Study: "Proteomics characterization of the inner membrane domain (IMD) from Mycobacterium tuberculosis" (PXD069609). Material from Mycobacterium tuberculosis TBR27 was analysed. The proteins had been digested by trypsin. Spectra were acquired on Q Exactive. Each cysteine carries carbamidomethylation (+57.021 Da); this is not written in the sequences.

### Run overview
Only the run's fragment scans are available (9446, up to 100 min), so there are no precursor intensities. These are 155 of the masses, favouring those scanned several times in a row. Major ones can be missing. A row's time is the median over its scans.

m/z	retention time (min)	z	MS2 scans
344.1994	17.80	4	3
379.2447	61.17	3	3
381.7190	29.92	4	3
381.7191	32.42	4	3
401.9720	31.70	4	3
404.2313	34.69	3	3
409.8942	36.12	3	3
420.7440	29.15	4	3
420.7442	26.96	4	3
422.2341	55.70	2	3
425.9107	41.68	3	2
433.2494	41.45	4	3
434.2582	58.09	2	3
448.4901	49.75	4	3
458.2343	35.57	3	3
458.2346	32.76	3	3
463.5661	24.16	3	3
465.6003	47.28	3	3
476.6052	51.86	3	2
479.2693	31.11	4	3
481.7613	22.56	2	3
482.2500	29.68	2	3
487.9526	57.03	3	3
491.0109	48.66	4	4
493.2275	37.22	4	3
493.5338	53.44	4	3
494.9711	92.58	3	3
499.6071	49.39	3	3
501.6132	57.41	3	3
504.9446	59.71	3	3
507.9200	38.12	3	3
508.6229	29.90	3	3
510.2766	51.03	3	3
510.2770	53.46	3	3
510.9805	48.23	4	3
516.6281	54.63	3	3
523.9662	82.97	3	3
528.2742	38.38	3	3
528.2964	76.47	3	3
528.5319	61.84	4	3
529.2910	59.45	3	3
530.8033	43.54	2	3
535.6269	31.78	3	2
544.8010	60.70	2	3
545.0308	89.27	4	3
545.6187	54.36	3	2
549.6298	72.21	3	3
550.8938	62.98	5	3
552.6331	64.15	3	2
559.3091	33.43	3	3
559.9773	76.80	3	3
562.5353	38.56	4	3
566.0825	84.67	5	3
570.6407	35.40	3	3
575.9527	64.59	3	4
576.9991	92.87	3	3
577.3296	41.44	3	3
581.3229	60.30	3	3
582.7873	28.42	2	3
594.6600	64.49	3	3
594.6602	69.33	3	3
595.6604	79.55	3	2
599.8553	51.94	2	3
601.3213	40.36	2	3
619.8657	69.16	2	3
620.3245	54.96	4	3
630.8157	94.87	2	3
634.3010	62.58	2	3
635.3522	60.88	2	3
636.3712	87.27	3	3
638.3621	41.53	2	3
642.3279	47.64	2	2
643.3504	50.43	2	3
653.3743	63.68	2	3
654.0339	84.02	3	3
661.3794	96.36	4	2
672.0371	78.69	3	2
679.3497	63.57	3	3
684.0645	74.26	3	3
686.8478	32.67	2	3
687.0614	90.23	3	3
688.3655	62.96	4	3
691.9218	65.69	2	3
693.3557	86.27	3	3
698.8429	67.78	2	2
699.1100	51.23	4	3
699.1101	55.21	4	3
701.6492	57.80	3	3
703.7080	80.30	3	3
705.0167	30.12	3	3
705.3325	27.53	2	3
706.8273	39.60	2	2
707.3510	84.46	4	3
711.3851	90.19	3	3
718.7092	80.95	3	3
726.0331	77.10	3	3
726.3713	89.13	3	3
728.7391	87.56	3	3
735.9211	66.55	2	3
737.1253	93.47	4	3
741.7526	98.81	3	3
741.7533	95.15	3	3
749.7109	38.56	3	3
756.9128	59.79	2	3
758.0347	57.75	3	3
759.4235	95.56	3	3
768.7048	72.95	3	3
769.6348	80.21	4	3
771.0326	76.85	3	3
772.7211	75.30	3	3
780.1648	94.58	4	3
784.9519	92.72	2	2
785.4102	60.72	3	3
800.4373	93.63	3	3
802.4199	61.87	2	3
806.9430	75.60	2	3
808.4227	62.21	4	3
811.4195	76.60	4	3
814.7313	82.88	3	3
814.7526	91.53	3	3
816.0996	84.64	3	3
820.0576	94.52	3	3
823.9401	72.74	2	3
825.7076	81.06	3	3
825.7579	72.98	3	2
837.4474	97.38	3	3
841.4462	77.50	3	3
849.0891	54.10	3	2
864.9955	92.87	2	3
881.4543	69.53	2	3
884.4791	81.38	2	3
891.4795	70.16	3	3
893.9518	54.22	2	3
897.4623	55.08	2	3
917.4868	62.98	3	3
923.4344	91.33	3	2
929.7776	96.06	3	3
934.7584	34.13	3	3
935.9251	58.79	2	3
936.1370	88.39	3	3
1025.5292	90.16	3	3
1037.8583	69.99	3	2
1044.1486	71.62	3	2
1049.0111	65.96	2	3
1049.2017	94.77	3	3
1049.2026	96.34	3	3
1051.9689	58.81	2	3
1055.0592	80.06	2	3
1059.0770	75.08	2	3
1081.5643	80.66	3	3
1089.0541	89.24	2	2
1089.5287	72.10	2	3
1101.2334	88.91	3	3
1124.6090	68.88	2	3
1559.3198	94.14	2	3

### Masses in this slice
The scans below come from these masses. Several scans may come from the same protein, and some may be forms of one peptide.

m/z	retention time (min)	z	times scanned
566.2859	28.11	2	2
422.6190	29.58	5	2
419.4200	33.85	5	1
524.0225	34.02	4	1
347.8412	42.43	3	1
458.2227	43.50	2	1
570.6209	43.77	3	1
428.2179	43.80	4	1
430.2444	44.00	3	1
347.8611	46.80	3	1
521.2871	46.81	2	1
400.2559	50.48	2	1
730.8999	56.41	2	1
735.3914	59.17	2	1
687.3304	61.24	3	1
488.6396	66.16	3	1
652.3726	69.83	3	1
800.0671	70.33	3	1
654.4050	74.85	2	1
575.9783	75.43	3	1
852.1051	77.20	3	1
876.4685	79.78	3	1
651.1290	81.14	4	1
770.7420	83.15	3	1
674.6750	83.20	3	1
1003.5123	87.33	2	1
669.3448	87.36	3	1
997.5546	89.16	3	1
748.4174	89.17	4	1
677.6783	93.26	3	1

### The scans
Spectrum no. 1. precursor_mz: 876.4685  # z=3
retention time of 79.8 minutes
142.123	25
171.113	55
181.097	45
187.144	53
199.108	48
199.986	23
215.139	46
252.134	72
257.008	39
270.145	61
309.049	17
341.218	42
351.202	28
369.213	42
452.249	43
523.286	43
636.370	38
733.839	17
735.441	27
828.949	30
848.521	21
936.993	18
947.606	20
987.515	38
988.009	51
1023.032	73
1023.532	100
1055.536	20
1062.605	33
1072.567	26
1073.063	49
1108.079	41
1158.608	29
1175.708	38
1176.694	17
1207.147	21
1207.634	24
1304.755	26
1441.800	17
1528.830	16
Best hit: ITPTAVATTDGASHEIDVLVLATGFK (firm)
Peak assignments:
- internal-AV, 171.113
- internal-TP-H2O, 181.097
- a2, 187.144
- internal-TP, 199.108
- b2, 215.139
- internal-PTA-H2O, 252.134
- internal-PTA, 270.145
- y3, 351.202
- internal-PTAV, 369.213
- y4, 452.249
- y5, 523.286
- y6, 636.370
- y7, 735.441
- y16 2+, 828.949
- y8, 848.521
- y18 2+, 936.993
- y9, 947.606
- y19 2+, 987.515
- y19 2+ 13C, 988.009
- y20 2+, 1023.032
- y20 2+ 13C, 1023.532
- y10, 1062.605
- y21 2+, 1072.567
- y21 2+ 13C, 1073.063
- y22 2+, 1108.079
- y23 2+, 1158.608
- y11, 1175.708
- y11 13C, 1176.694
- y24 2+, 1207.147
- y24 2+ 13C, 1207.634
- y12, 1304.755
- y13, 1441.800
- y14, 1528.830

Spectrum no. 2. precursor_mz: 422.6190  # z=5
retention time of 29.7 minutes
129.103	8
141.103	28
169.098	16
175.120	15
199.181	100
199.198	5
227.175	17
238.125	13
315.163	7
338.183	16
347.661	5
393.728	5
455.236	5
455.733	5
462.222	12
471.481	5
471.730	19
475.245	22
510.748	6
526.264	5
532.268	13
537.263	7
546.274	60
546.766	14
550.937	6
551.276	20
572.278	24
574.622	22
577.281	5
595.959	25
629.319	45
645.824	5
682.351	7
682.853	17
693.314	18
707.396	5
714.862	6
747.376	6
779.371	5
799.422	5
Best hit: LIPAGTEHRPSSAVM[+15.9949]AHYR (firm)
Peak assignments:
- internal-PA-CO, 141.103
- internal-PA, 169.098
- y1, 175.120
- a2, 199.181
- b2, 227.175
- y3 2+, 238.125
- y2, 338.183
- y3, 475.245
- y4, 546.274
- y15 3+, 572.278
- y16 3+, 595.959
- y5-CH4SO, 629.319
- y11 2+, 645.824
- y5, 693.314
- y7-CH4SO, 799.422

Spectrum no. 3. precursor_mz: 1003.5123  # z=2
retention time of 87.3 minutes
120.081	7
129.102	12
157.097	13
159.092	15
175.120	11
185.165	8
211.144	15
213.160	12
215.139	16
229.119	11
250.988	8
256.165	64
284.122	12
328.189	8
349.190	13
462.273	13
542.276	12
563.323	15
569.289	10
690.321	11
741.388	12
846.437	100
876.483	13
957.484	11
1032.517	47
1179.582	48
Best hit: GVVLGNTWFWPADTLAMK (good)
Peak assignments:
- immonium F, 120.081
- a2, 129.102
- b2, 157.097
- immonium W, 159.092
- internal-VL-CO, 185.165
- internal-VL, 213.160
- internal-TL, 215.139
- b3, 256.165
- internal-PAD, 284.122
- y3, 349.190
- y4, 462.273
- y5, 563.323
- internal-PADTLA, 569.289
- y8, 846.437
- b9-NH3, 957.484
- y9, 1032.517
- y10, 1179.582

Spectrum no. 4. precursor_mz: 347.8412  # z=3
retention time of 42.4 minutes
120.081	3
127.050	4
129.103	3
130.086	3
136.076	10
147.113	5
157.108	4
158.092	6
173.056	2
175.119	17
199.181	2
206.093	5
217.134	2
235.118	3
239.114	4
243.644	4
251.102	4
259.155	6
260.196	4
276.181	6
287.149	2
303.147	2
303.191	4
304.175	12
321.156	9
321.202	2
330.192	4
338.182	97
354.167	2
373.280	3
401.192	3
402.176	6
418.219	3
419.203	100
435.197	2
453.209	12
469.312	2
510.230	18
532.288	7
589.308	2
Best hit: RFDLGDYR (firm)
Peak assignments:
- immonium F, 120.081
- immonium Y, 136.076
- y1-H2O, 157.108
- y1-NH3, 158.092
- internal-GD, 173.056
- y1, 175.119
- a2, 276.181
- b2-NH3, 287.149
- b2, 304.175
- y2-NH3, 321.156
- y2, 338.182
- b3-H2O, 401.192
- b3-NH3, 402.176
- b3, 419.203
- y3-H2O, 435.197
- y3, 453.209
- y4, 510.230
- b4, 532.288
- b5, 589.308

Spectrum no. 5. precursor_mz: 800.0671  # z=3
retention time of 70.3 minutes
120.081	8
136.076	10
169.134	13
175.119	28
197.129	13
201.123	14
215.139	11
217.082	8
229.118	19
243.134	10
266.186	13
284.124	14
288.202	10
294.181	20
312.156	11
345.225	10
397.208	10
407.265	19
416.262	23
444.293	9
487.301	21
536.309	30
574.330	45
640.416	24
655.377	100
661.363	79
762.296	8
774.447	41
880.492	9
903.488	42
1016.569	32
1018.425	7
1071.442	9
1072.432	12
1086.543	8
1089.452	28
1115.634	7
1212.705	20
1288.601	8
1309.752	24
Best hit: DTLGEDMQQAPPVLELSSAAAVR (firm)
Peak assignments:
- internal-PV-CO, 169.134
- y1, 175.119
- internal-PV, 197.129
- internal-LS, 201.123
- internal-TL, 215.139
- b2, 217.082
- internal-LE, 243.134
- internal-PPV, 294.181
- b3-H2O, 312.156
- y3, 345.225
- internal-PPVL, 407.265
- y4, 416.262
- y5, 487.301
- internal-PPVLE, 536.309
- y6, 574.330
- y13 2+, 655.377
- y7, 661.363
- b7, 762.296
- y8, 774.447
- y9, 903.488
- y10, 1016.569
- b10-H2O, 1071.442
- b10-NH3, 1072.432
- b10, 1089.452
- y11, 1115.634
- y12, 1212.705
- y13, 1309.752

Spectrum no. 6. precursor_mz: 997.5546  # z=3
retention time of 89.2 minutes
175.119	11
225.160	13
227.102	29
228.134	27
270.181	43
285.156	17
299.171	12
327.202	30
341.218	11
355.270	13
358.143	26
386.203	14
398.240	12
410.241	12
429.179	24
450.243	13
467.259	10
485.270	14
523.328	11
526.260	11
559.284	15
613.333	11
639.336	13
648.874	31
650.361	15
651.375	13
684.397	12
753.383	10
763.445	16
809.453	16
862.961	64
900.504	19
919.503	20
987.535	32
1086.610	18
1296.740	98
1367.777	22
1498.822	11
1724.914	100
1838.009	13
Best hit: VGIIGTGASAVQVIPEMAPIVSHLTVFQR (good)
Peak assignments:
- y1, 175.119
- internal-PE, 227.102
- internal-VQ, 228.134
- b3, 270.181
- internal-AVQ, 299.171
- internal-VQV, 327.202
- internal-QVI, 341.218
- internal-PEM, 358.143
- internal-SAVQ, 386.203
- internal-AVQV, 398.240
- internal-PEMA, 429.179
- y3, 450.243
- y8-H2O 2+, 485.270
- b6-H2O, 523.328
- y11 2+, 648.874
- y5, 650.361
- y5 13C, 651.375
- y12 2+, 684.397
- y6, 763.445
- b10-H2O, 809.453
- y15 2+, 862.961
- y7, 900.504
- y16 2+, 919.503
- y8, 987.535
- y9, 1086.610
- y11, 1296.740
- y12, 1367.777
- y13, 1498.822
- y15, 1724.914
- y16, 1838.009

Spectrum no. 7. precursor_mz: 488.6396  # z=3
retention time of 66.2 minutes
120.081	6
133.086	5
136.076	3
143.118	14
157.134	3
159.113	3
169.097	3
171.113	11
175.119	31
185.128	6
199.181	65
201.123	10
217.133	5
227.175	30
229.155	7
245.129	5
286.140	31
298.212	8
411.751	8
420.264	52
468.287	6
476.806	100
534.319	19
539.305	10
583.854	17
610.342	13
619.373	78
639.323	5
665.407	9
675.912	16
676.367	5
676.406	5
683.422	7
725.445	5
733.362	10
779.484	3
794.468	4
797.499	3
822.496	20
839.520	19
Best hit: LLAVDIPALNLRR (firm)
Peak assignments:
- internal-AV-CO, 143.118
- internal-LA-CO, 157.134
- internal-PA, 169.097
- internal-AV, 171.113
- y1, 175.119
- internal-LA, 185.128
- a2, 199.181
- b2, 227.175
- internal-AVD, 286.140
- b3, 298.212
- y7-NH3 2+, 411.751
- y7 2+, 420.264
- y8 2+, 476.806
- y9 2+, 534.319
- y10 2+, 583.854
- y11 2+, 619.373
- internal-PALNLR, 665.407
- y12 2+, 675.912
- y12 2+ 13C, 676.406
- y6-NH3, 725.445
- y7-NH3, 822.496
- y7, 839.520

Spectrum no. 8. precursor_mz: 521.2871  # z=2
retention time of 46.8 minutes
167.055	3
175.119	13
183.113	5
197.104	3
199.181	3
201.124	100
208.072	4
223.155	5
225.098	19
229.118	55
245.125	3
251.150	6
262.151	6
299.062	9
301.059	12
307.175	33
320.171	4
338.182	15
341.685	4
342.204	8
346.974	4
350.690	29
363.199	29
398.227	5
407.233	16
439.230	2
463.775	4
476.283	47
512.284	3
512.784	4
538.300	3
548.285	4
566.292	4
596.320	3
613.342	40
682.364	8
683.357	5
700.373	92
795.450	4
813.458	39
Best hit: DLLSHITSR (firm)
Peak assignments:
- y1, 175.119
- internal-SH-CO, 197.104
- a2, 201.124
- internal-HI-CO, 223.155
- internal-SH, 225.098
- b2, 229.118
- y2-NH3, 245.125
- internal-HI, 251.150
- y2, 262.151
- y5 2+, 307.175
- internal-LSH-H2O, 320.171
- internal-LSH, 338.182
- y6-H2O 2+, 341.685
- b3, 342.204
- y6 2+, 350.690
- y3, 363.199
- y7-H2O 2+, 398.227
- y7 2+, 407.233
- internal-SHIT, 439.230
- y8 2+, 463.775
- y4, 476.283
- parent-H2O 2+, 512.284
- a5, 538.300
- b5-H2O, 548.285
- b5, 566.292
- y5-NH3, 596.320
- y5, 613.342
- y6-H2O, 682.364
- y6-H2O 13C, 683.357
- y6, 700.373
- y7-H2O, 795.450
- y7, 813.458

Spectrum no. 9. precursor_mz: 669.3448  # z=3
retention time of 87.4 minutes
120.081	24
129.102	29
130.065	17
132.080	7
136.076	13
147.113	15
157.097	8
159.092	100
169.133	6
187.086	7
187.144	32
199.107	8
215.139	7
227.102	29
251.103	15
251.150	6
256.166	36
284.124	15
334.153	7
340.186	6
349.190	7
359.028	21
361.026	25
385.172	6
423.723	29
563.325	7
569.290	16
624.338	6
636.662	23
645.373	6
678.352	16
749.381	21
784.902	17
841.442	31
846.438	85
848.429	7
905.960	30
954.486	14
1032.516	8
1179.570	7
Same neutral mass as scan 3, in a different charge state and at about the same time. The peaks in common include that scan's b2, b3, y3, y5, y8 and y9.
Best hit: GVVLGNTWFWPADTLAMK (firm)
Peak assignments:
- immonium F, 120.081
- a2, 129.102
- y1, 147.113
- b2, 157.097
- immonium W, 159.092
- internal-TL-CO, 187.144
- internal-TL, 215.139
- b3, 256.166
- internal-PAD, 284.124
- internal-WF, 334.153
- y3, 349.190
- internal-PADT, 385.172
- y8 2+, 423.723
- y5, 563.325
- internal-PADTLA, 569.290
- b7-NH3, 624.338
- y6, 678.352
- y7, 749.381
- y8, 846.438
- y9, 1032.516

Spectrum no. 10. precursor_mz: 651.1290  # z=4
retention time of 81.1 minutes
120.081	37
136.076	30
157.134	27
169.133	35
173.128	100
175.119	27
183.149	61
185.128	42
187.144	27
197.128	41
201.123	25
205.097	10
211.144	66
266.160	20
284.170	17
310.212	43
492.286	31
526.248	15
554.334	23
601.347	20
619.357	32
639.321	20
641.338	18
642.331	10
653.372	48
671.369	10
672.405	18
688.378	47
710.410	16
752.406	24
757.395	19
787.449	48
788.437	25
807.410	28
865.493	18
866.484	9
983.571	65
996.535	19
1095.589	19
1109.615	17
Best hit: SLPLVMLIGRPEAQIPVVSFAVHK (good)
Peak assignments:
- immonium F, 120.081
- a2, 173.128
- b2, 201.123
- y2-H2O, 266.160
- y2, 284.170
- internal-PLV, 310.212
- y9 2+, 492.286
- internal-PLVML, 554.334
- y5, 601.347
- y6, 688.378
- y7, 787.449
- y9, 983.571

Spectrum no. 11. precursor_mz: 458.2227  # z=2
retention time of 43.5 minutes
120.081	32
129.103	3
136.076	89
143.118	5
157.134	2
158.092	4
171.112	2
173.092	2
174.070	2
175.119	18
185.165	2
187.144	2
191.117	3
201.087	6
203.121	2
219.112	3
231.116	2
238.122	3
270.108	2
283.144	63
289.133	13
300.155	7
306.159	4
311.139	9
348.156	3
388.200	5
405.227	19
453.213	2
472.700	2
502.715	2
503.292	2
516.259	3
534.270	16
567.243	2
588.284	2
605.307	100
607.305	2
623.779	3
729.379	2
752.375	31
Best hit: YFAEVMR (firm)
Peak assignments:
- immonium F, 120.081
- immonium Y, 136.076
- y1-NH3, 158.092
- internal-AE-CO, 173.092
- y1, 175.119
- internal-FA-CO, 191.117
- internal-AE, 201.087
- internal-VM-CO, 203.121
- internal-FA, 219.112
- internal-VM, 231.116
- a2, 283.144
- y2-NH3, 289.133
- internal-AEV, 300.155
- y2, 306.159
- b2, 311.139
- internal-FAE, 348.156
- y3-NH3, 388.200
- y3, 405.227
- y4-H2O, 516.259
- y4, 534.270
- y5-NH3, 588.284
- y5, 605.307
- y6, 752.375

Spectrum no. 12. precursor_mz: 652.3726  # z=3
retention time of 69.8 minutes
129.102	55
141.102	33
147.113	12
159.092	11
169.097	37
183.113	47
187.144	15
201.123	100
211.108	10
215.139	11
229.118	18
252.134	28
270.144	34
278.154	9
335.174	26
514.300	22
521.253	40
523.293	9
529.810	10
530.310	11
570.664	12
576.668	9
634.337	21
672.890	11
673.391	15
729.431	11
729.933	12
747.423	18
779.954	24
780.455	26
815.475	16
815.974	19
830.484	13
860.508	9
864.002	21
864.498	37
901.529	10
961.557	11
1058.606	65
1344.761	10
Best hit: EVPATLGTKPTLLIWGMK (firm)
Peak assignments:
- y1-H2O, 129.102
- internal-PA-CO, 141.102
- y1, 147.113
- immonium W, 159.092
- internal-PA, 169.097
- internal-TL-CO, 187.144
- a2, 201.123
- b2-H2O, 211.108
- internal-TL, 215.139
- b2, 229.118
- internal-PAT-H2O, 252.134
- internal-PAT, 270.144
- y2, 278.154
- y3, 335.174
- y4, 521.253
- y9 2+, 529.810
- y9 2+ 13C, 530.310
- y5, 634.337
- y12 2+, 672.890
- y12 2+ 13C, 673.391
- y13 2+, 729.431
- y13 2+ 13C, 729.933
- y6, 747.423
- y14 2+, 779.954
- y14 2+ 13C, 780.455
- y15 2+, 815.475
- y15 2+ 13C, 815.974
- b16-H2O 2+, 830.484
- y7, 860.508
- y16 2+, 864.002
- y16 2+ 13C, 864.498
- y8, 961.557
- y9, 1058.606
- y12, 1344.761

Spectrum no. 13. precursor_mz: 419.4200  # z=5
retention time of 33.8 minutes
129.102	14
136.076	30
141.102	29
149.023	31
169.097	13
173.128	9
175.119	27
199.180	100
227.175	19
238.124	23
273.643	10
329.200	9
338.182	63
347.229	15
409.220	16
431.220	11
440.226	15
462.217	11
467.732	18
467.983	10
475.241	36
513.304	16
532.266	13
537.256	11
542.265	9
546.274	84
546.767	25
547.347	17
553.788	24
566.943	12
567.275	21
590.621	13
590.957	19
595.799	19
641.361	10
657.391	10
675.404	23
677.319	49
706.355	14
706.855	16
Against scan 2, this peptide measures about 16.00 Da lighter. Shared peaks include that scan's b2, y1, y2, y3, y3 2+ and y4. Moved by the same mass, divided by the ion's charge: scan 2's y5 to 677.319, y15 3+ to 566.943, y16 3+ to 590.621.
Best hit: LIPAGTEHRPSSAVMAHYR (firm)
Peak assignments:
- immonium Y, 136.076
- internal-PA-CO, 141.102
- internal-PA, 169.097
- y1, 175.119
- a2, 199.180
- b2, 227.175
- y3 2+, 238.124
- y4 2+, 273.643
- y2, 338.182
- y8 2+, 467.732
- y3, 475.241
- y4, 546.274
- y15 3+, 566.943
- y15 3+ 13C, 567.275
- y16 3+, 590.621
- y16 3+ 13C, 590.957
- y5, 677.319
- y12 2+, 706.355
- y12 2+ 13C, 706.855
Likely interfering peptide: AKLEAAGATVTVK, 3+, precursor 420.25. Ions: y3 347.229, b5 513.304, y5 547.347, b7 641.361, y7 675.404

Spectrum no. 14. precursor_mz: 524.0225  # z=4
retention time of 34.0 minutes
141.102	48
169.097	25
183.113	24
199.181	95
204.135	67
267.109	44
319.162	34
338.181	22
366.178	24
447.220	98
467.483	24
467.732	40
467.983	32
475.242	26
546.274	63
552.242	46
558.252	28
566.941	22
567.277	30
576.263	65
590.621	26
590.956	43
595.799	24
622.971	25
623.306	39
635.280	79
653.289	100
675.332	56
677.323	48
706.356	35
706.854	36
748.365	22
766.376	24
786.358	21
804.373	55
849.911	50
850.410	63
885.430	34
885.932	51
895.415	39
The same neutral mass as scan 13, in a different charge state and at about the same time. The peaks in common include scan 13's y2, y3, y4, y5, y8 2+, y12 2+, y15 3+ and y16 3+.
Best hit: LIPAGTEHRPSSAVMAHYR (firm)
Peak assignments:
- a2, 199.181
- y2, 338.181
- y17 4+, 467.483
- y8 2+, 467.732
- y3, 475.242
- y4, 546.274
- y15 3+, 566.941
- y15 3+ 13C, 567.277
- y16 3+, 590.621
- y16 3+ 13C, 590.956
- y17 3+, 622.971
- y17 3+ 13C, 623.306
- y5, 677.323
- y12 2+, 706.356
- y12 2+ 13C, 706.854
- y15 2+, 849.911
- y15 2+ 13C, 850.410
- y16 2+, 885.430
- y16 2+ 13C, 885.932

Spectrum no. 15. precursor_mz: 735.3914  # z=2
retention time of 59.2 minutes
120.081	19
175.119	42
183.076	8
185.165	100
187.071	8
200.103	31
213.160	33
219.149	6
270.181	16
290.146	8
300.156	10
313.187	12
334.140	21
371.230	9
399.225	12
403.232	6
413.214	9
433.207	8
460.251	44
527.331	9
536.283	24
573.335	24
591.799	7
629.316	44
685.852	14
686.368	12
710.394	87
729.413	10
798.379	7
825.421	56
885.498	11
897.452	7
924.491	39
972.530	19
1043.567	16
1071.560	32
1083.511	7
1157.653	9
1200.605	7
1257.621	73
Best hit: VIGEFVDHLGLDR (firm)
Peak assignments:
- immonium F, 120.081
- y1, 175.119
- a2, 185.165
- internal-GE, 187.071
- b2, 213.160
- b3, 270.181
- y2, 290.146
- internal-IGE, 300.156
- internal-GEF, 334.140
- a4, 371.230
- b4, 399.225
- y3, 403.232
- y7 2+, 413.214
- internal-GEFV, 433.207
- y4, 460.251
- y9 2+, 536.283
- y5, 573.335
- y10-H2O 2+, 591.799
- y11 2+, 629.316
- y12 2+, 685.852
- y6, 710.394
- y7, 825.421
- b8, 897.452
- y8, 924.491
- y9, 1071.560
- y10, 1200.605
- y11, 1257.621
Likely interfering peptide: AQILASGVAMPAALR, 2+, precursor 734.92. Ions: b2 200.103, b3 313.187, y5 527.331, y7 729.413, y9 885.498, y10 972.530, y11 1043.567

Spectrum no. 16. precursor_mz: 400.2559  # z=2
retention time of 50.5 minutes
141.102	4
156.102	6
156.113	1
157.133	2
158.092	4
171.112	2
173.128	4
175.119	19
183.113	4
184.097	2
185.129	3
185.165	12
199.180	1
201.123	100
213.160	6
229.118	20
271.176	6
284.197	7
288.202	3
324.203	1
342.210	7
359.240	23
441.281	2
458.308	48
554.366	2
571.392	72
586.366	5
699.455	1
Best hit: DIIVALR (firm)
Peak assignments:
- internal-AL-CO, 157.133
- y1-NH3, 158.092
- internal-VA, 171.112
- y1, 175.119
- internal-AL, 185.129
- internal-IV-CO, 185.165
- a2, 201.123
- internal-IV, 213.160
- b2, 229.118
- y2-NH3, 271.176
- internal-IVA, 284.197
- y2, 288.202
- y3, 359.240
- y4, 458.308
- y5-NH3, 554.366
- y5, 571.392

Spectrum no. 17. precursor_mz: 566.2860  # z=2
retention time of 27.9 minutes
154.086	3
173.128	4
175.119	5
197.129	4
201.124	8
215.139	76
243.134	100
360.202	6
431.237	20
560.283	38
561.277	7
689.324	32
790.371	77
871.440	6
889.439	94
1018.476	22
Best hit: IEVTEEANAR (firm)
Peak assignments:
- internal-VT-CO, 173.128
- y1, 175.119
- internal-VT, 201.124
- a2, 215.139
- b2, 243.134
- y3, 360.202
- y4, 431.237
- y5, 560.283
- y5 13C, 561.277
- y6, 689.324
- y7, 790.371
- y8, 889.439
- y9, 1018.476

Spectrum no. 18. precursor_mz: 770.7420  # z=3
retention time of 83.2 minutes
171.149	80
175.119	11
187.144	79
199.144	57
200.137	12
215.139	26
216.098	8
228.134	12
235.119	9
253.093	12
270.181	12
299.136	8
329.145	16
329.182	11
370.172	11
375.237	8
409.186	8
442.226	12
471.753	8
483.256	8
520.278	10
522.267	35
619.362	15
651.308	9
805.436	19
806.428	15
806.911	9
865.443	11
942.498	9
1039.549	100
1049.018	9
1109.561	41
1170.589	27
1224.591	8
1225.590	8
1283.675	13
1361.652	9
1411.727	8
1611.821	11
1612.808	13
Best hit: VVASQTIAEQLMPHWMLSLR (firm)
Peak assignments:
- a2, 171.149
- y1, 175.119
- b2, 199.144
- internal-SQ, 216.098
- internal-PH, 235.119
- b3, 270.181
- internal-AEQ, 329.145
- y3, 375.237
- internal-IAEQ, 442.226
- y7 2+, 471.753
- y8 2+, 520.278
- y5, 619.362
- y6, 805.436
- y6 13C, 806.428
- y7, 942.498
- y8, 1039.549
- y9, 1170.589
- y10, 1283.675
- y11, 1411.727
- y13, 1611.821
- y13 13C, 1612.808
Likely interfering peptide: TLNINFFVHDPFTLEPYSR, 3+, precursor 770.72. Ions: b2 215.139, b3 329.182, y4 522.267, y5 651.308, y7 865.443, y9 1109.561, y10 1224.591, y11 1361.652

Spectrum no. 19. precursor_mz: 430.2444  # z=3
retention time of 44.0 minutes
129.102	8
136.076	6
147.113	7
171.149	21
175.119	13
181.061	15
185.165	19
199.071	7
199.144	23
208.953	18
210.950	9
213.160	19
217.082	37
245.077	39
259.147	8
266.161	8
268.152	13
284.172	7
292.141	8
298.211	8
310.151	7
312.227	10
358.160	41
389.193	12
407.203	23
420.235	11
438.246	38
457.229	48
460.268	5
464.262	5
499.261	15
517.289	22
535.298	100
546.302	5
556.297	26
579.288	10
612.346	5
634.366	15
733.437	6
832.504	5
Best hit: DELVVVVPPGHK (good)
Peak assignments:
- y1-H2O, 129.102
- y1, 147.113
- internal-VV-CO, 171.149
- internal-LV-CO, 185.165
- internal-VV, 199.144
- internal-LV, 213.160
- a2, 217.082
- b2, 245.077
- y2-H2O, 266.161
- y5 2+, 268.152
- y2, 284.172
- internal-PGH, 292.141
- internal-VVV, 298.211
- internal-LVV, 312.227
- b3, 358.160
- internal-PPGH, 389.193
- y4-H2O, 420.235
- y4, 438.246
- b4, 457.229
- y5, 535.298
- b5, 556.297
- y6, 634.366
- y7, 733.437
- y8, 832.504
Likely interfering peptide: VRNEIVDAAFR, 3+, precursor 430.57. Ions: y1 175.119, y4 464.262, b4 499.261, y5 579.288, b5 612.346

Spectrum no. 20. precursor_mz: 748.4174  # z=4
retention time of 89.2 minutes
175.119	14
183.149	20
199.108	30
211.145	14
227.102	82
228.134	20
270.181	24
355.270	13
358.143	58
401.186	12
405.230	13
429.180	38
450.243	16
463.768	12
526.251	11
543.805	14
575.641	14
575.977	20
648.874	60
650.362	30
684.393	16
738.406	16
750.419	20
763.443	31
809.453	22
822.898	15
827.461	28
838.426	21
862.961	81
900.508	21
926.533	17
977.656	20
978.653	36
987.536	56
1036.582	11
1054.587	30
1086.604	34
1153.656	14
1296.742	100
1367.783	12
The same neutral mass as scan 6, at another charge and at about the same time. Shared peaks include scan 6's y7, y8, y9, y11, y11 2+, y12, y12 2+ and y15 2+.
Best hit: VGIIGTGASAVQVIPEMAPIVSHLTVFQR (firm)
Peak assignments:
- y1, 175.119
- internal-IP-CO, 183.149
- internal-PE-CO, 199.108
- internal-IP, 211.145
- internal-PE, 227.102
- internal-VQ, 228.134
- b3, 270.181
- internal-PEM, 358.143
- internal-PEMA, 429.180
- y3, 450.243
- y9 2+, 543.805
- y15 3+, 575.641
- y15 3+ 13C, 575.977
- y11 2+, 648.874
- y5, 650.362
- y12 2+, 684.393
- y6, 763.443
- b10-H2O, 809.453
- b10, 827.461
- y15 2+, 862.961
- y7, 900.508
- b11, 926.533
- y8, 987.536
- b12-H2O, 1036.582
- b12, 1054.587
- y9, 1086.604
- b13, 1153.656
- y11, 1296.742
- y12, 1367.783

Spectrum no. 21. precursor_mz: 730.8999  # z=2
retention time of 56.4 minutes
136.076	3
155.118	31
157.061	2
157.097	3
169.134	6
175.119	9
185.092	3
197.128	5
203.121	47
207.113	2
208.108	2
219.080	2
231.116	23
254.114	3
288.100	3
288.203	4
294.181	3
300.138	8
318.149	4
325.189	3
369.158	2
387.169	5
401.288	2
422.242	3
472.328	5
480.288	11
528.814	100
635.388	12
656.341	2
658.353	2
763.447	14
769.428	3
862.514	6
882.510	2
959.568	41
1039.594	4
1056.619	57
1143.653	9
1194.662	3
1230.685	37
Best hit: VMSSPPVQYAILR (firm)
Peak assignments:
- immonium Y, 136.076
- internal-SP-CO, 157.097
- internal-PV-CO, 169.134
- y1, 175.119
- internal-SP, 185.092
- internal-PV, 197.128
- a2, 203.121
- internal-MS, 219.080
- b2, 231.116
- y2, 288.203
- internal-PPV, 294.181
- b3-H2O, 300.138
- b3, 318.149
- internal-PVQ, 325.189
- b4-H2O, 387.169
- y3, 401.288
- internal-PPVQ, 422.242
- y4, 472.328
- y8 2+, 480.288
- y9 2+, 528.814
- y5, 635.388
- internal-PPVQYA, 656.341
- y6, 763.447
- y7, 862.514
- y8, 959.568
- y9-NH3, 1039.594
- y9, 1056.619
- y10, 1143.653
- y11, 1230.685

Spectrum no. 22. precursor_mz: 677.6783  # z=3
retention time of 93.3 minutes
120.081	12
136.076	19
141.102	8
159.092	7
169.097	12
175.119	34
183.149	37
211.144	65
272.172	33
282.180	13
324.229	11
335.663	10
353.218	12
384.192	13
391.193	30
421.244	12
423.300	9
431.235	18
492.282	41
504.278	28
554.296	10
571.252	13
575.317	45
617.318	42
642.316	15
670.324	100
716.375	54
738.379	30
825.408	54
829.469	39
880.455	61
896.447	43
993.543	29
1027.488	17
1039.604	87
Best hit: [-17.0265]-QVLPALAAEGAMASYALSER (firm)
Peak assignments:
- immonium Y, 136.076
- y1, 175.119
- internal-LPA, 282.180
- internal-PALA, 353.218
- y3, 391.193
- b4, 421.244
- b5, 492.282
- y4, 504.278
- y5, 575.317
- y6, 738.379
- y7, 825.408
- y8, 896.447
- y9, 1027.488

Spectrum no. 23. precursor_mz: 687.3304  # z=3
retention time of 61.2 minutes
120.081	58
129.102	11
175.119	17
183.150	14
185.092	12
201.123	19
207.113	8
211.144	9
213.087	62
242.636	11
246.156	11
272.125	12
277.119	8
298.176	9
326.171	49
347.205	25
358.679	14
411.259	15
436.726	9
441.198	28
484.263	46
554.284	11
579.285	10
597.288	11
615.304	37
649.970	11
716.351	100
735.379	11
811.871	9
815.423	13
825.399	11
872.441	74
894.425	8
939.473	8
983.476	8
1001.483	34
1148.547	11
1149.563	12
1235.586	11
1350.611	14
Best hit: LPDIDGVDSFEGVTMHTAR (firm)
Peak assignments:
- immonium F, 120.081
- y1, 175.119
- a2, 183.150
- internal-PD-CO, 185.092
- internal-VT, 201.123
- b2, 211.144
- internal-PD, 213.087
- y4 2+, 242.636
- y2, 246.156
- internal-DGV, 272.125
- internal-FE, 277.119
- a3, 298.176
- b3, 326.171
- y3, 347.205
- y6 2+, 358.679
- y8 2+, 436.726
- internal-PDID, 441.198
- y4, 484.263
- b5, 554.284
- y5-H2O, 597.288
- y5, 615.304
- y6, 716.351
- y7, 815.423
- b8, 825.399
- y8, 872.441
- b9-H2O, 894.425
- y9-H2O, 983.476
- y9, 1001.483
- y10, 1148.547
- y10 13C, 1149.563
- y11, 1235.586
- y12, 1350.611

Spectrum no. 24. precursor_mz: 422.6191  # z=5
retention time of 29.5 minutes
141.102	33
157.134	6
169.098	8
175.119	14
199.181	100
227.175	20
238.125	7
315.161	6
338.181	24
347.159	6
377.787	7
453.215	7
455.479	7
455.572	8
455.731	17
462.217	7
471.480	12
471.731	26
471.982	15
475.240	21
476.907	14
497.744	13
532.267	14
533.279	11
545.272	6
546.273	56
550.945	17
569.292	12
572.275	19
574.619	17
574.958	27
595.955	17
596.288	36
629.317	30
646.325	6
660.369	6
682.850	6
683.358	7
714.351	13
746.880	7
Same precursor as scan 2 and at about the same time. The peaks in common include scan 2's b2, y1, y2, y3, y3 2+, y4, y15 3+ and y16 3+.
Best hit: LIPAGTEHRPSSAVM[+15.9949]AHYR (firm)
Peak assignments:
- internal-PA-CO, 141.102
- internal-PA, 169.098
- y1, 175.119
- a2, 199.181
- b2, 227.175
- y3 2+, 238.125
- y5-CH4SO 2+, 315.161
- y2, 338.181
- y5 2+, 347.159
- y3, 475.240
- y4, 546.273
- y15 3+, 572.275
- y16 3+, 595.955
- y16 3+ 13C, 596.288
- y5-CH4SO, 629.317
- y12 2+, 714.351

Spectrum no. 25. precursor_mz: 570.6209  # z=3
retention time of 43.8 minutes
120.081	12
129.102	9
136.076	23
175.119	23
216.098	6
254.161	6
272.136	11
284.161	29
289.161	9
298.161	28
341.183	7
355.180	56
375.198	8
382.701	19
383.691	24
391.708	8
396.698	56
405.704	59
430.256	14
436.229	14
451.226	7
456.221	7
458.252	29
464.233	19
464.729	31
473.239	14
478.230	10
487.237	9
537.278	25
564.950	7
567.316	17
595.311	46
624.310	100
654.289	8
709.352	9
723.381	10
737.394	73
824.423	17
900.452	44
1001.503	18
Best hit: RPGFHNTYLSTFNR (firm)
Peak assignments:
- immonium F, 120.081
- immonium Y, 136.076
- y1, 175.119
- internal-NT, 216.098
- b2, 254.161
- y2-NH3, 272.136
- y2, 289.161
- b5 2+, 298.161
- b6 2+, 355.180
- b7-H2O 2+, 396.698
- b7 2+, 405.704
- a4, 430.256
- y3, 436.229
- b4, 458.252
- b8-H2O 2+, 478.230
- b8 2+, 487.237
- y4, 537.278
- parent-NH3 3+, 564.950
- a5, 567.316
- b5, 595.311
- y5, 624.310
- b6, 709.352
- y6, 737.394
- y7, 900.452
- y8, 1001.503

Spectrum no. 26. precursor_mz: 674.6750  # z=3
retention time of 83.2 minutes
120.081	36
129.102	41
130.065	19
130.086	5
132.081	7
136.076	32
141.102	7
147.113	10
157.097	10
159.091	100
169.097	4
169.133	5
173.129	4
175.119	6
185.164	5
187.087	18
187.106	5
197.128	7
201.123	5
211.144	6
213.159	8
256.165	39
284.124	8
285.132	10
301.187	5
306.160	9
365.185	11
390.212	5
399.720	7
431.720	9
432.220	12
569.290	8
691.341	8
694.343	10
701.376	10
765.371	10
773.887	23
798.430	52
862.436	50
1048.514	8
Compared with scan 9, this peptide measures about 15.99 Da heavier. The peaks in common include that scan's b2, b3 and y1. Moved by the same mass, divided by the ion's charge: that scan's y3 to 365.185, y6 to 694.343, y8 to 862.436, y8 2+ to 431.720, y9 to 1048.514.
Best hit: GVVLGNTWFWPADTLAM[+15.9949]K (firm)
Peak assignments:
- immonium F, 120.081
- a2, 129.102
- y1-NH3, 130.086
- internal-PA-CO, 141.102
- y1, 147.113
- b2, 157.097
- immonium W, 159.091
- internal-PA, 169.097
- internal-VL-CO, 185.164
- internal-VL, 213.159
- b3, 256.165
- internal-PAD, 284.124
- y3-CH4SO, 301.187
- y3, 365.185
- y8-CH4SO 2+, 399.720
- y8 2+, 431.720
- internal-PADTLA, 569.290
- y6, 694.343
- y7-CH4SO, 701.376
- y8-CH4SO, 798.430
- y8, 862.436
- y9, 1048.514

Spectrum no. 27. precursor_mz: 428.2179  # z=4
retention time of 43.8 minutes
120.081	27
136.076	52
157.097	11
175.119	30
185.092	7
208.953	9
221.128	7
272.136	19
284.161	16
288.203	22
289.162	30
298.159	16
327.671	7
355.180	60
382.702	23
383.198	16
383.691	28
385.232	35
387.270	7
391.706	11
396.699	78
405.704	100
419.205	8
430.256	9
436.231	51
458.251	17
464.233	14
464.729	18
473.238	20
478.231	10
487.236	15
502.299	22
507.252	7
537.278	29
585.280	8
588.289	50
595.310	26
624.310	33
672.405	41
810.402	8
Same neutral mass as scan 25, in a different charge state and at about the same time. Recurring here: scan 25's b6 2+, b7 2+, b8 2+, y1, y2, y3, y4 and y5.
Best hit: RPGFHNTYLSTFNR (firm)
Peak assignments:
- immonium F, 120.081
- immonium Y, 136.076
- y1, 175.119
- y2-NH3, 272.136
- y2, 289.162
- b5 2+, 298.159
- b6 2+, 355.180
- b7-H2O 2+, 396.699
- b7 2+, 405.704
- y3-NH3, 419.205
- a4, 430.256
- y3, 436.231
- b4, 458.251
- b8-H2O 2+, 478.231
- b8 2+, 487.236
- y4, 537.278
- b5, 595.310
- y5, 624.310
- b7, 810.402

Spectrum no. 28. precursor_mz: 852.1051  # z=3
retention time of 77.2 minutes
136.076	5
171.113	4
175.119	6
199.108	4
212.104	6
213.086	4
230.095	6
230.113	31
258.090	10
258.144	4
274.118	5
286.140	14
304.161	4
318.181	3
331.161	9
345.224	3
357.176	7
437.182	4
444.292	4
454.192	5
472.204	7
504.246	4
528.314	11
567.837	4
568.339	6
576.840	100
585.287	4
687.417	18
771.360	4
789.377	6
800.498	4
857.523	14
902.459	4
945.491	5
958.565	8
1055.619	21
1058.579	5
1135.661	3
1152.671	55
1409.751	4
Best hit: DGIADLGFIENPCPPTGLGSVVVAR (firm)
Peak assignments:
- internal-GI, 171.113
- y1, 175.119
- internal-PT, 199.108
- internal-NP, 212.104
- internal-PC-CO, 230.095
- internal-PC, 258.090
- a3, 258.144
- b3, 286.140
- internal-LGF, 318.181
- y3, 345.224
- b4, 357.176
- y4, 444.292
- b5-H2O, 454.192
- b5, 472.204
- internal-FIEN, 504.246
- y11 2+, 528.314
- y12-H2O 2+, 567.837
- y12-H2O 2+ 13C, 568.339
- y12 2+, 576.840
- b6, 585.287
- y7, 687.417
- b8-H2O, 771.360
- b8, 789.377
- y8, 800.498
- y9, 857.523
- b9, 902.459
- y10, 958.565
- y11, 1055.619
- y12, 1152.671
- y14, 1409.751

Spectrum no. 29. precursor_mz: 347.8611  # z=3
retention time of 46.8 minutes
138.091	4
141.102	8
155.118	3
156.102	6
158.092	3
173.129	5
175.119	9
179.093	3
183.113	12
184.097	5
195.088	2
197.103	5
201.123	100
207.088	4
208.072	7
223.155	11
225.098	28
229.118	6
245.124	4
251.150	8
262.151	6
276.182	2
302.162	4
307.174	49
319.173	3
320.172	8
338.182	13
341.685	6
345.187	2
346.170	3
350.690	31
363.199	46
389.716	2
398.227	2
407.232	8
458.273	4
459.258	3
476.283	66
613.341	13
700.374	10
Same neutral mass as scan 8, in a different charge state and at about the same time. Recurring here: that scan's y2, y3, y4, y5, y5 2+, y6, y6 2+ and y7 2+.
Best hit: DLLSHITSR (firm)
Peak assignments:
- y1-NH3, 158.092
- y1, 175.119
- internal-SH-CO, 197.103
- a2, 201.123
- internal-SH-H2O, 207.088
- internal-HI-CO, 223.155
- internal-SH, 225.098
- b2, 229.118
- y2-NH3, 245.124
- internal-HI, 251.150
- y2, 262.151
- y5 2+, 307.174
- internal-LSH-H2O, 320.172
- internal-LSH, 338.182
- y6-H2O 2+, 341.685
- y3-H2O, 345.187
- y3-NH3, 346.170
- y6 2+, 350.690
- y3, 363.199
- y7-H2O 2+, 398.227
- y7 2+, 407.232
- y4-H2O, 458.273
- y4-NH3, 459.258
- y4, 476.283
- y5, 613.341
- y6, 700.374

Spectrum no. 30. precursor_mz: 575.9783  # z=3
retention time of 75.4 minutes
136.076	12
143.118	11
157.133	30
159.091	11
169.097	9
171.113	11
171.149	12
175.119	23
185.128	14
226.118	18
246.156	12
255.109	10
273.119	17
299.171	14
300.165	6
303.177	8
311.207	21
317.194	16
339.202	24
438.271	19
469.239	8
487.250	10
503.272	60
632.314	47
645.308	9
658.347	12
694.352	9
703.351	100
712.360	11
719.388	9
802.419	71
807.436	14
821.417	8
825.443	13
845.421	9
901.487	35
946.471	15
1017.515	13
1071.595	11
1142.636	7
Best hit: GSQLTPAGIVVAEWAAR (firm)
Peak assignments:
- internal-GI-CO, 143.118
- immonium W, 159.091
- internal-PA, 169.097
- internal-GI, 171.113
- y1, 175.119
- internal-PAG, 226.118
- y2, 246.156
- b3-H2O, 255.109
- b3, 273.119
- y3-NH3, 300.165
- y3, 317.194
- internal-PAGI, 339.202
- internal-PAGIV, 438.271
- b5-H2O, 469.239
- b5, 487.250
- y4, 503.272
- y5, 632.314
- b8-H2O, 694.352
- y6, 703.351
- b8, 712.360
- y7, 802.419
- b9-H2O, 807.436
- b9, 825.443
- y8, 901.487
- y10, 1071.595
- y11, 1142.636

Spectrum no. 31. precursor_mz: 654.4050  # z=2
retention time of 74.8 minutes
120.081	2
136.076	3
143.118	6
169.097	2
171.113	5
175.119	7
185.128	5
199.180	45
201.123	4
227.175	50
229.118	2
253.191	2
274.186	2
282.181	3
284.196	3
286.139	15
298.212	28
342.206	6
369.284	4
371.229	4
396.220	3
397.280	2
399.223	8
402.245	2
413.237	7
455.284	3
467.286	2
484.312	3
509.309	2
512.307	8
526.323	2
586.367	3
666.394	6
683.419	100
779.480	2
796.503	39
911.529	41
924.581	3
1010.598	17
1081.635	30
Relative to scan 7, this peptide measures about 156.10 Da lighter. Recurring here: that scan's b2, b3 and y1. Shifted by that mass: scan 7's y7 to 683.419 (y6 here).
Best hit: LLAVDIPALNLR (firm)
Peak assignments:
- internal-AV-CO, 143.118
- internal-PA, 169.097
- internal-AV, 171.113
- y1, 175.119
- internal-LA, 185.128
- a2, 199.180
- internal-DI-CO, 201.123
- b2, 227.175
- internal-DI, 229.118
- internal-IPA, 282.181
- internal-LAV, 284.196
- internal-AVD, 286.139
- b3, 298.212
- a4, 369.284
- internal-PALN, 396.220
- b4, 397.280
- internal-LAVD, 399.223
- y3, 402.245
- a5, 484.312
- internal-PALNL, 509.309
- b5, 512.307
- y5, 586.367
- y6-NH3, 666.394
- y6, 683.419
- y7-NH3, 779.480
- y7, 796.503
- y8, 911.529
- y9, 1010.598
- y10, 1081.635

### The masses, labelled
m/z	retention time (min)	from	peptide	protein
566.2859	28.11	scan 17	IEVTEEANAR	Probable monoxygenase (P71662)
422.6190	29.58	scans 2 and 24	LIPAGTEHRPSSAVM[+15.9949]AHYR	dhmA2
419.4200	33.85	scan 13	LIPAGTEHRPSSAVMAHYR	dhmA2
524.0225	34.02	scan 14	LIPAGTEHRPSSAVMAHYR	dhmA2
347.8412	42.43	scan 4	RFDLGDYR	Probable monoxygenase (P71662)
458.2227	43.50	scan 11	YFAEVMR	Probable monoxygenase (P71662)
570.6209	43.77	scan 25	RPGFHNTYLSTFNR	Probable monoxygenase (P71662)
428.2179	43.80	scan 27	RPGFHNTYLSTFNR	Probable monoxygenase (P71662)
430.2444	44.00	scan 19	DELVVVVPPGHK	Rv2282c
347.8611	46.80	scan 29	DLLSHITSR	Rv2282c
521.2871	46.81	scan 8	DLLSHITSR	Rv2282c
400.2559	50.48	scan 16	DIIVALR	dhmA2
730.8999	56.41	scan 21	VMSSPPVQYAILR	dhmA2
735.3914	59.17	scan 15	VIGEFVDHLGLDR	dhmA2
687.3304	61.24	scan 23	LPDIDGVDSFEGVTMHTAR	Probable monoxygenase (P71662)
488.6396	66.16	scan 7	LLAVDIPALNLRR	Rv2282c
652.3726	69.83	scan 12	EVPATLGTKPTLLIWGMK	dhmA2
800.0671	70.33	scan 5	DTLGEDMQQAPPVLELSSAAAVR	Rv2282c
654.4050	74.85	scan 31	LLAVDIPALNLR	Rv2282c
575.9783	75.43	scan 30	GSQLTPAGIVVAEWAAR	Rv2282c
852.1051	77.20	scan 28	DGIADLGFIENPCPPTGLGSVVVAR	Rv2282c
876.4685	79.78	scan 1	ITPTAVATTDGASHEIDVLVLATGFK	Probable monoxygenase (P71662)
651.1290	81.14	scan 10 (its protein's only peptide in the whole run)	SLPLVMLIGRPEAQIPVVSFAVHK	Rv3778c (rests on one peptide)
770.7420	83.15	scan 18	VVASQTIAEQLMPHWMLSLR	Rv2282c
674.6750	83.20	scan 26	GVVLGNTWFWPADTLAM[+15.9949]K	dhmA2
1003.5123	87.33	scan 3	GVVLGNTWFWPADTLAMK	dhmA2
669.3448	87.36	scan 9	GVVLGNTWFWPADTLAMK	dhmA2
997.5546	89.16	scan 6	VGIIGTGASAVQVIPEMAPIVSHLTVFQR	Probable monoxygenase (P71662)
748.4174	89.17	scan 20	VGIIGTGASAVQVIPEMAPIVSHLTVFQR	Probable monoxygenase (P71662)
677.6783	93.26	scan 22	[-17.0265]-QVLPALAAEGAMASYALSER	fadE25

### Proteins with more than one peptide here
- Scans 1, 4, 6, 11, 17, 20, 23, 25 and 27: 7 peptides of Probable monoxygenase (Rv1393c, P71662). These scans cover residues 143-161, 173-201, 290-303, 316-341, 424-440 and 482-489 of its 492 residues.
- Scans 2, 3, 9, 12, 13, 14, 15, 16, 21, 24 and 26: 6 peptides of Haloalkane dehalogenase 2 (dhmA2, P9WMS1). These scans cover residues 52-58, 90-102, 128-145, 150-162, 170-188 and 220-237 of its 286 residues.
- Scans 5, 7, 8, 18, 19, 28, 29, 30 and 31: 8 peptides of Uncharacterized HTH-type transcriptional regulator Rv2282c (Rv2282c, P9WMF3). These scans cover residues 61-77, 102-121, 150-186, 223-245, 271-283 and 302-310 of its 312 residues.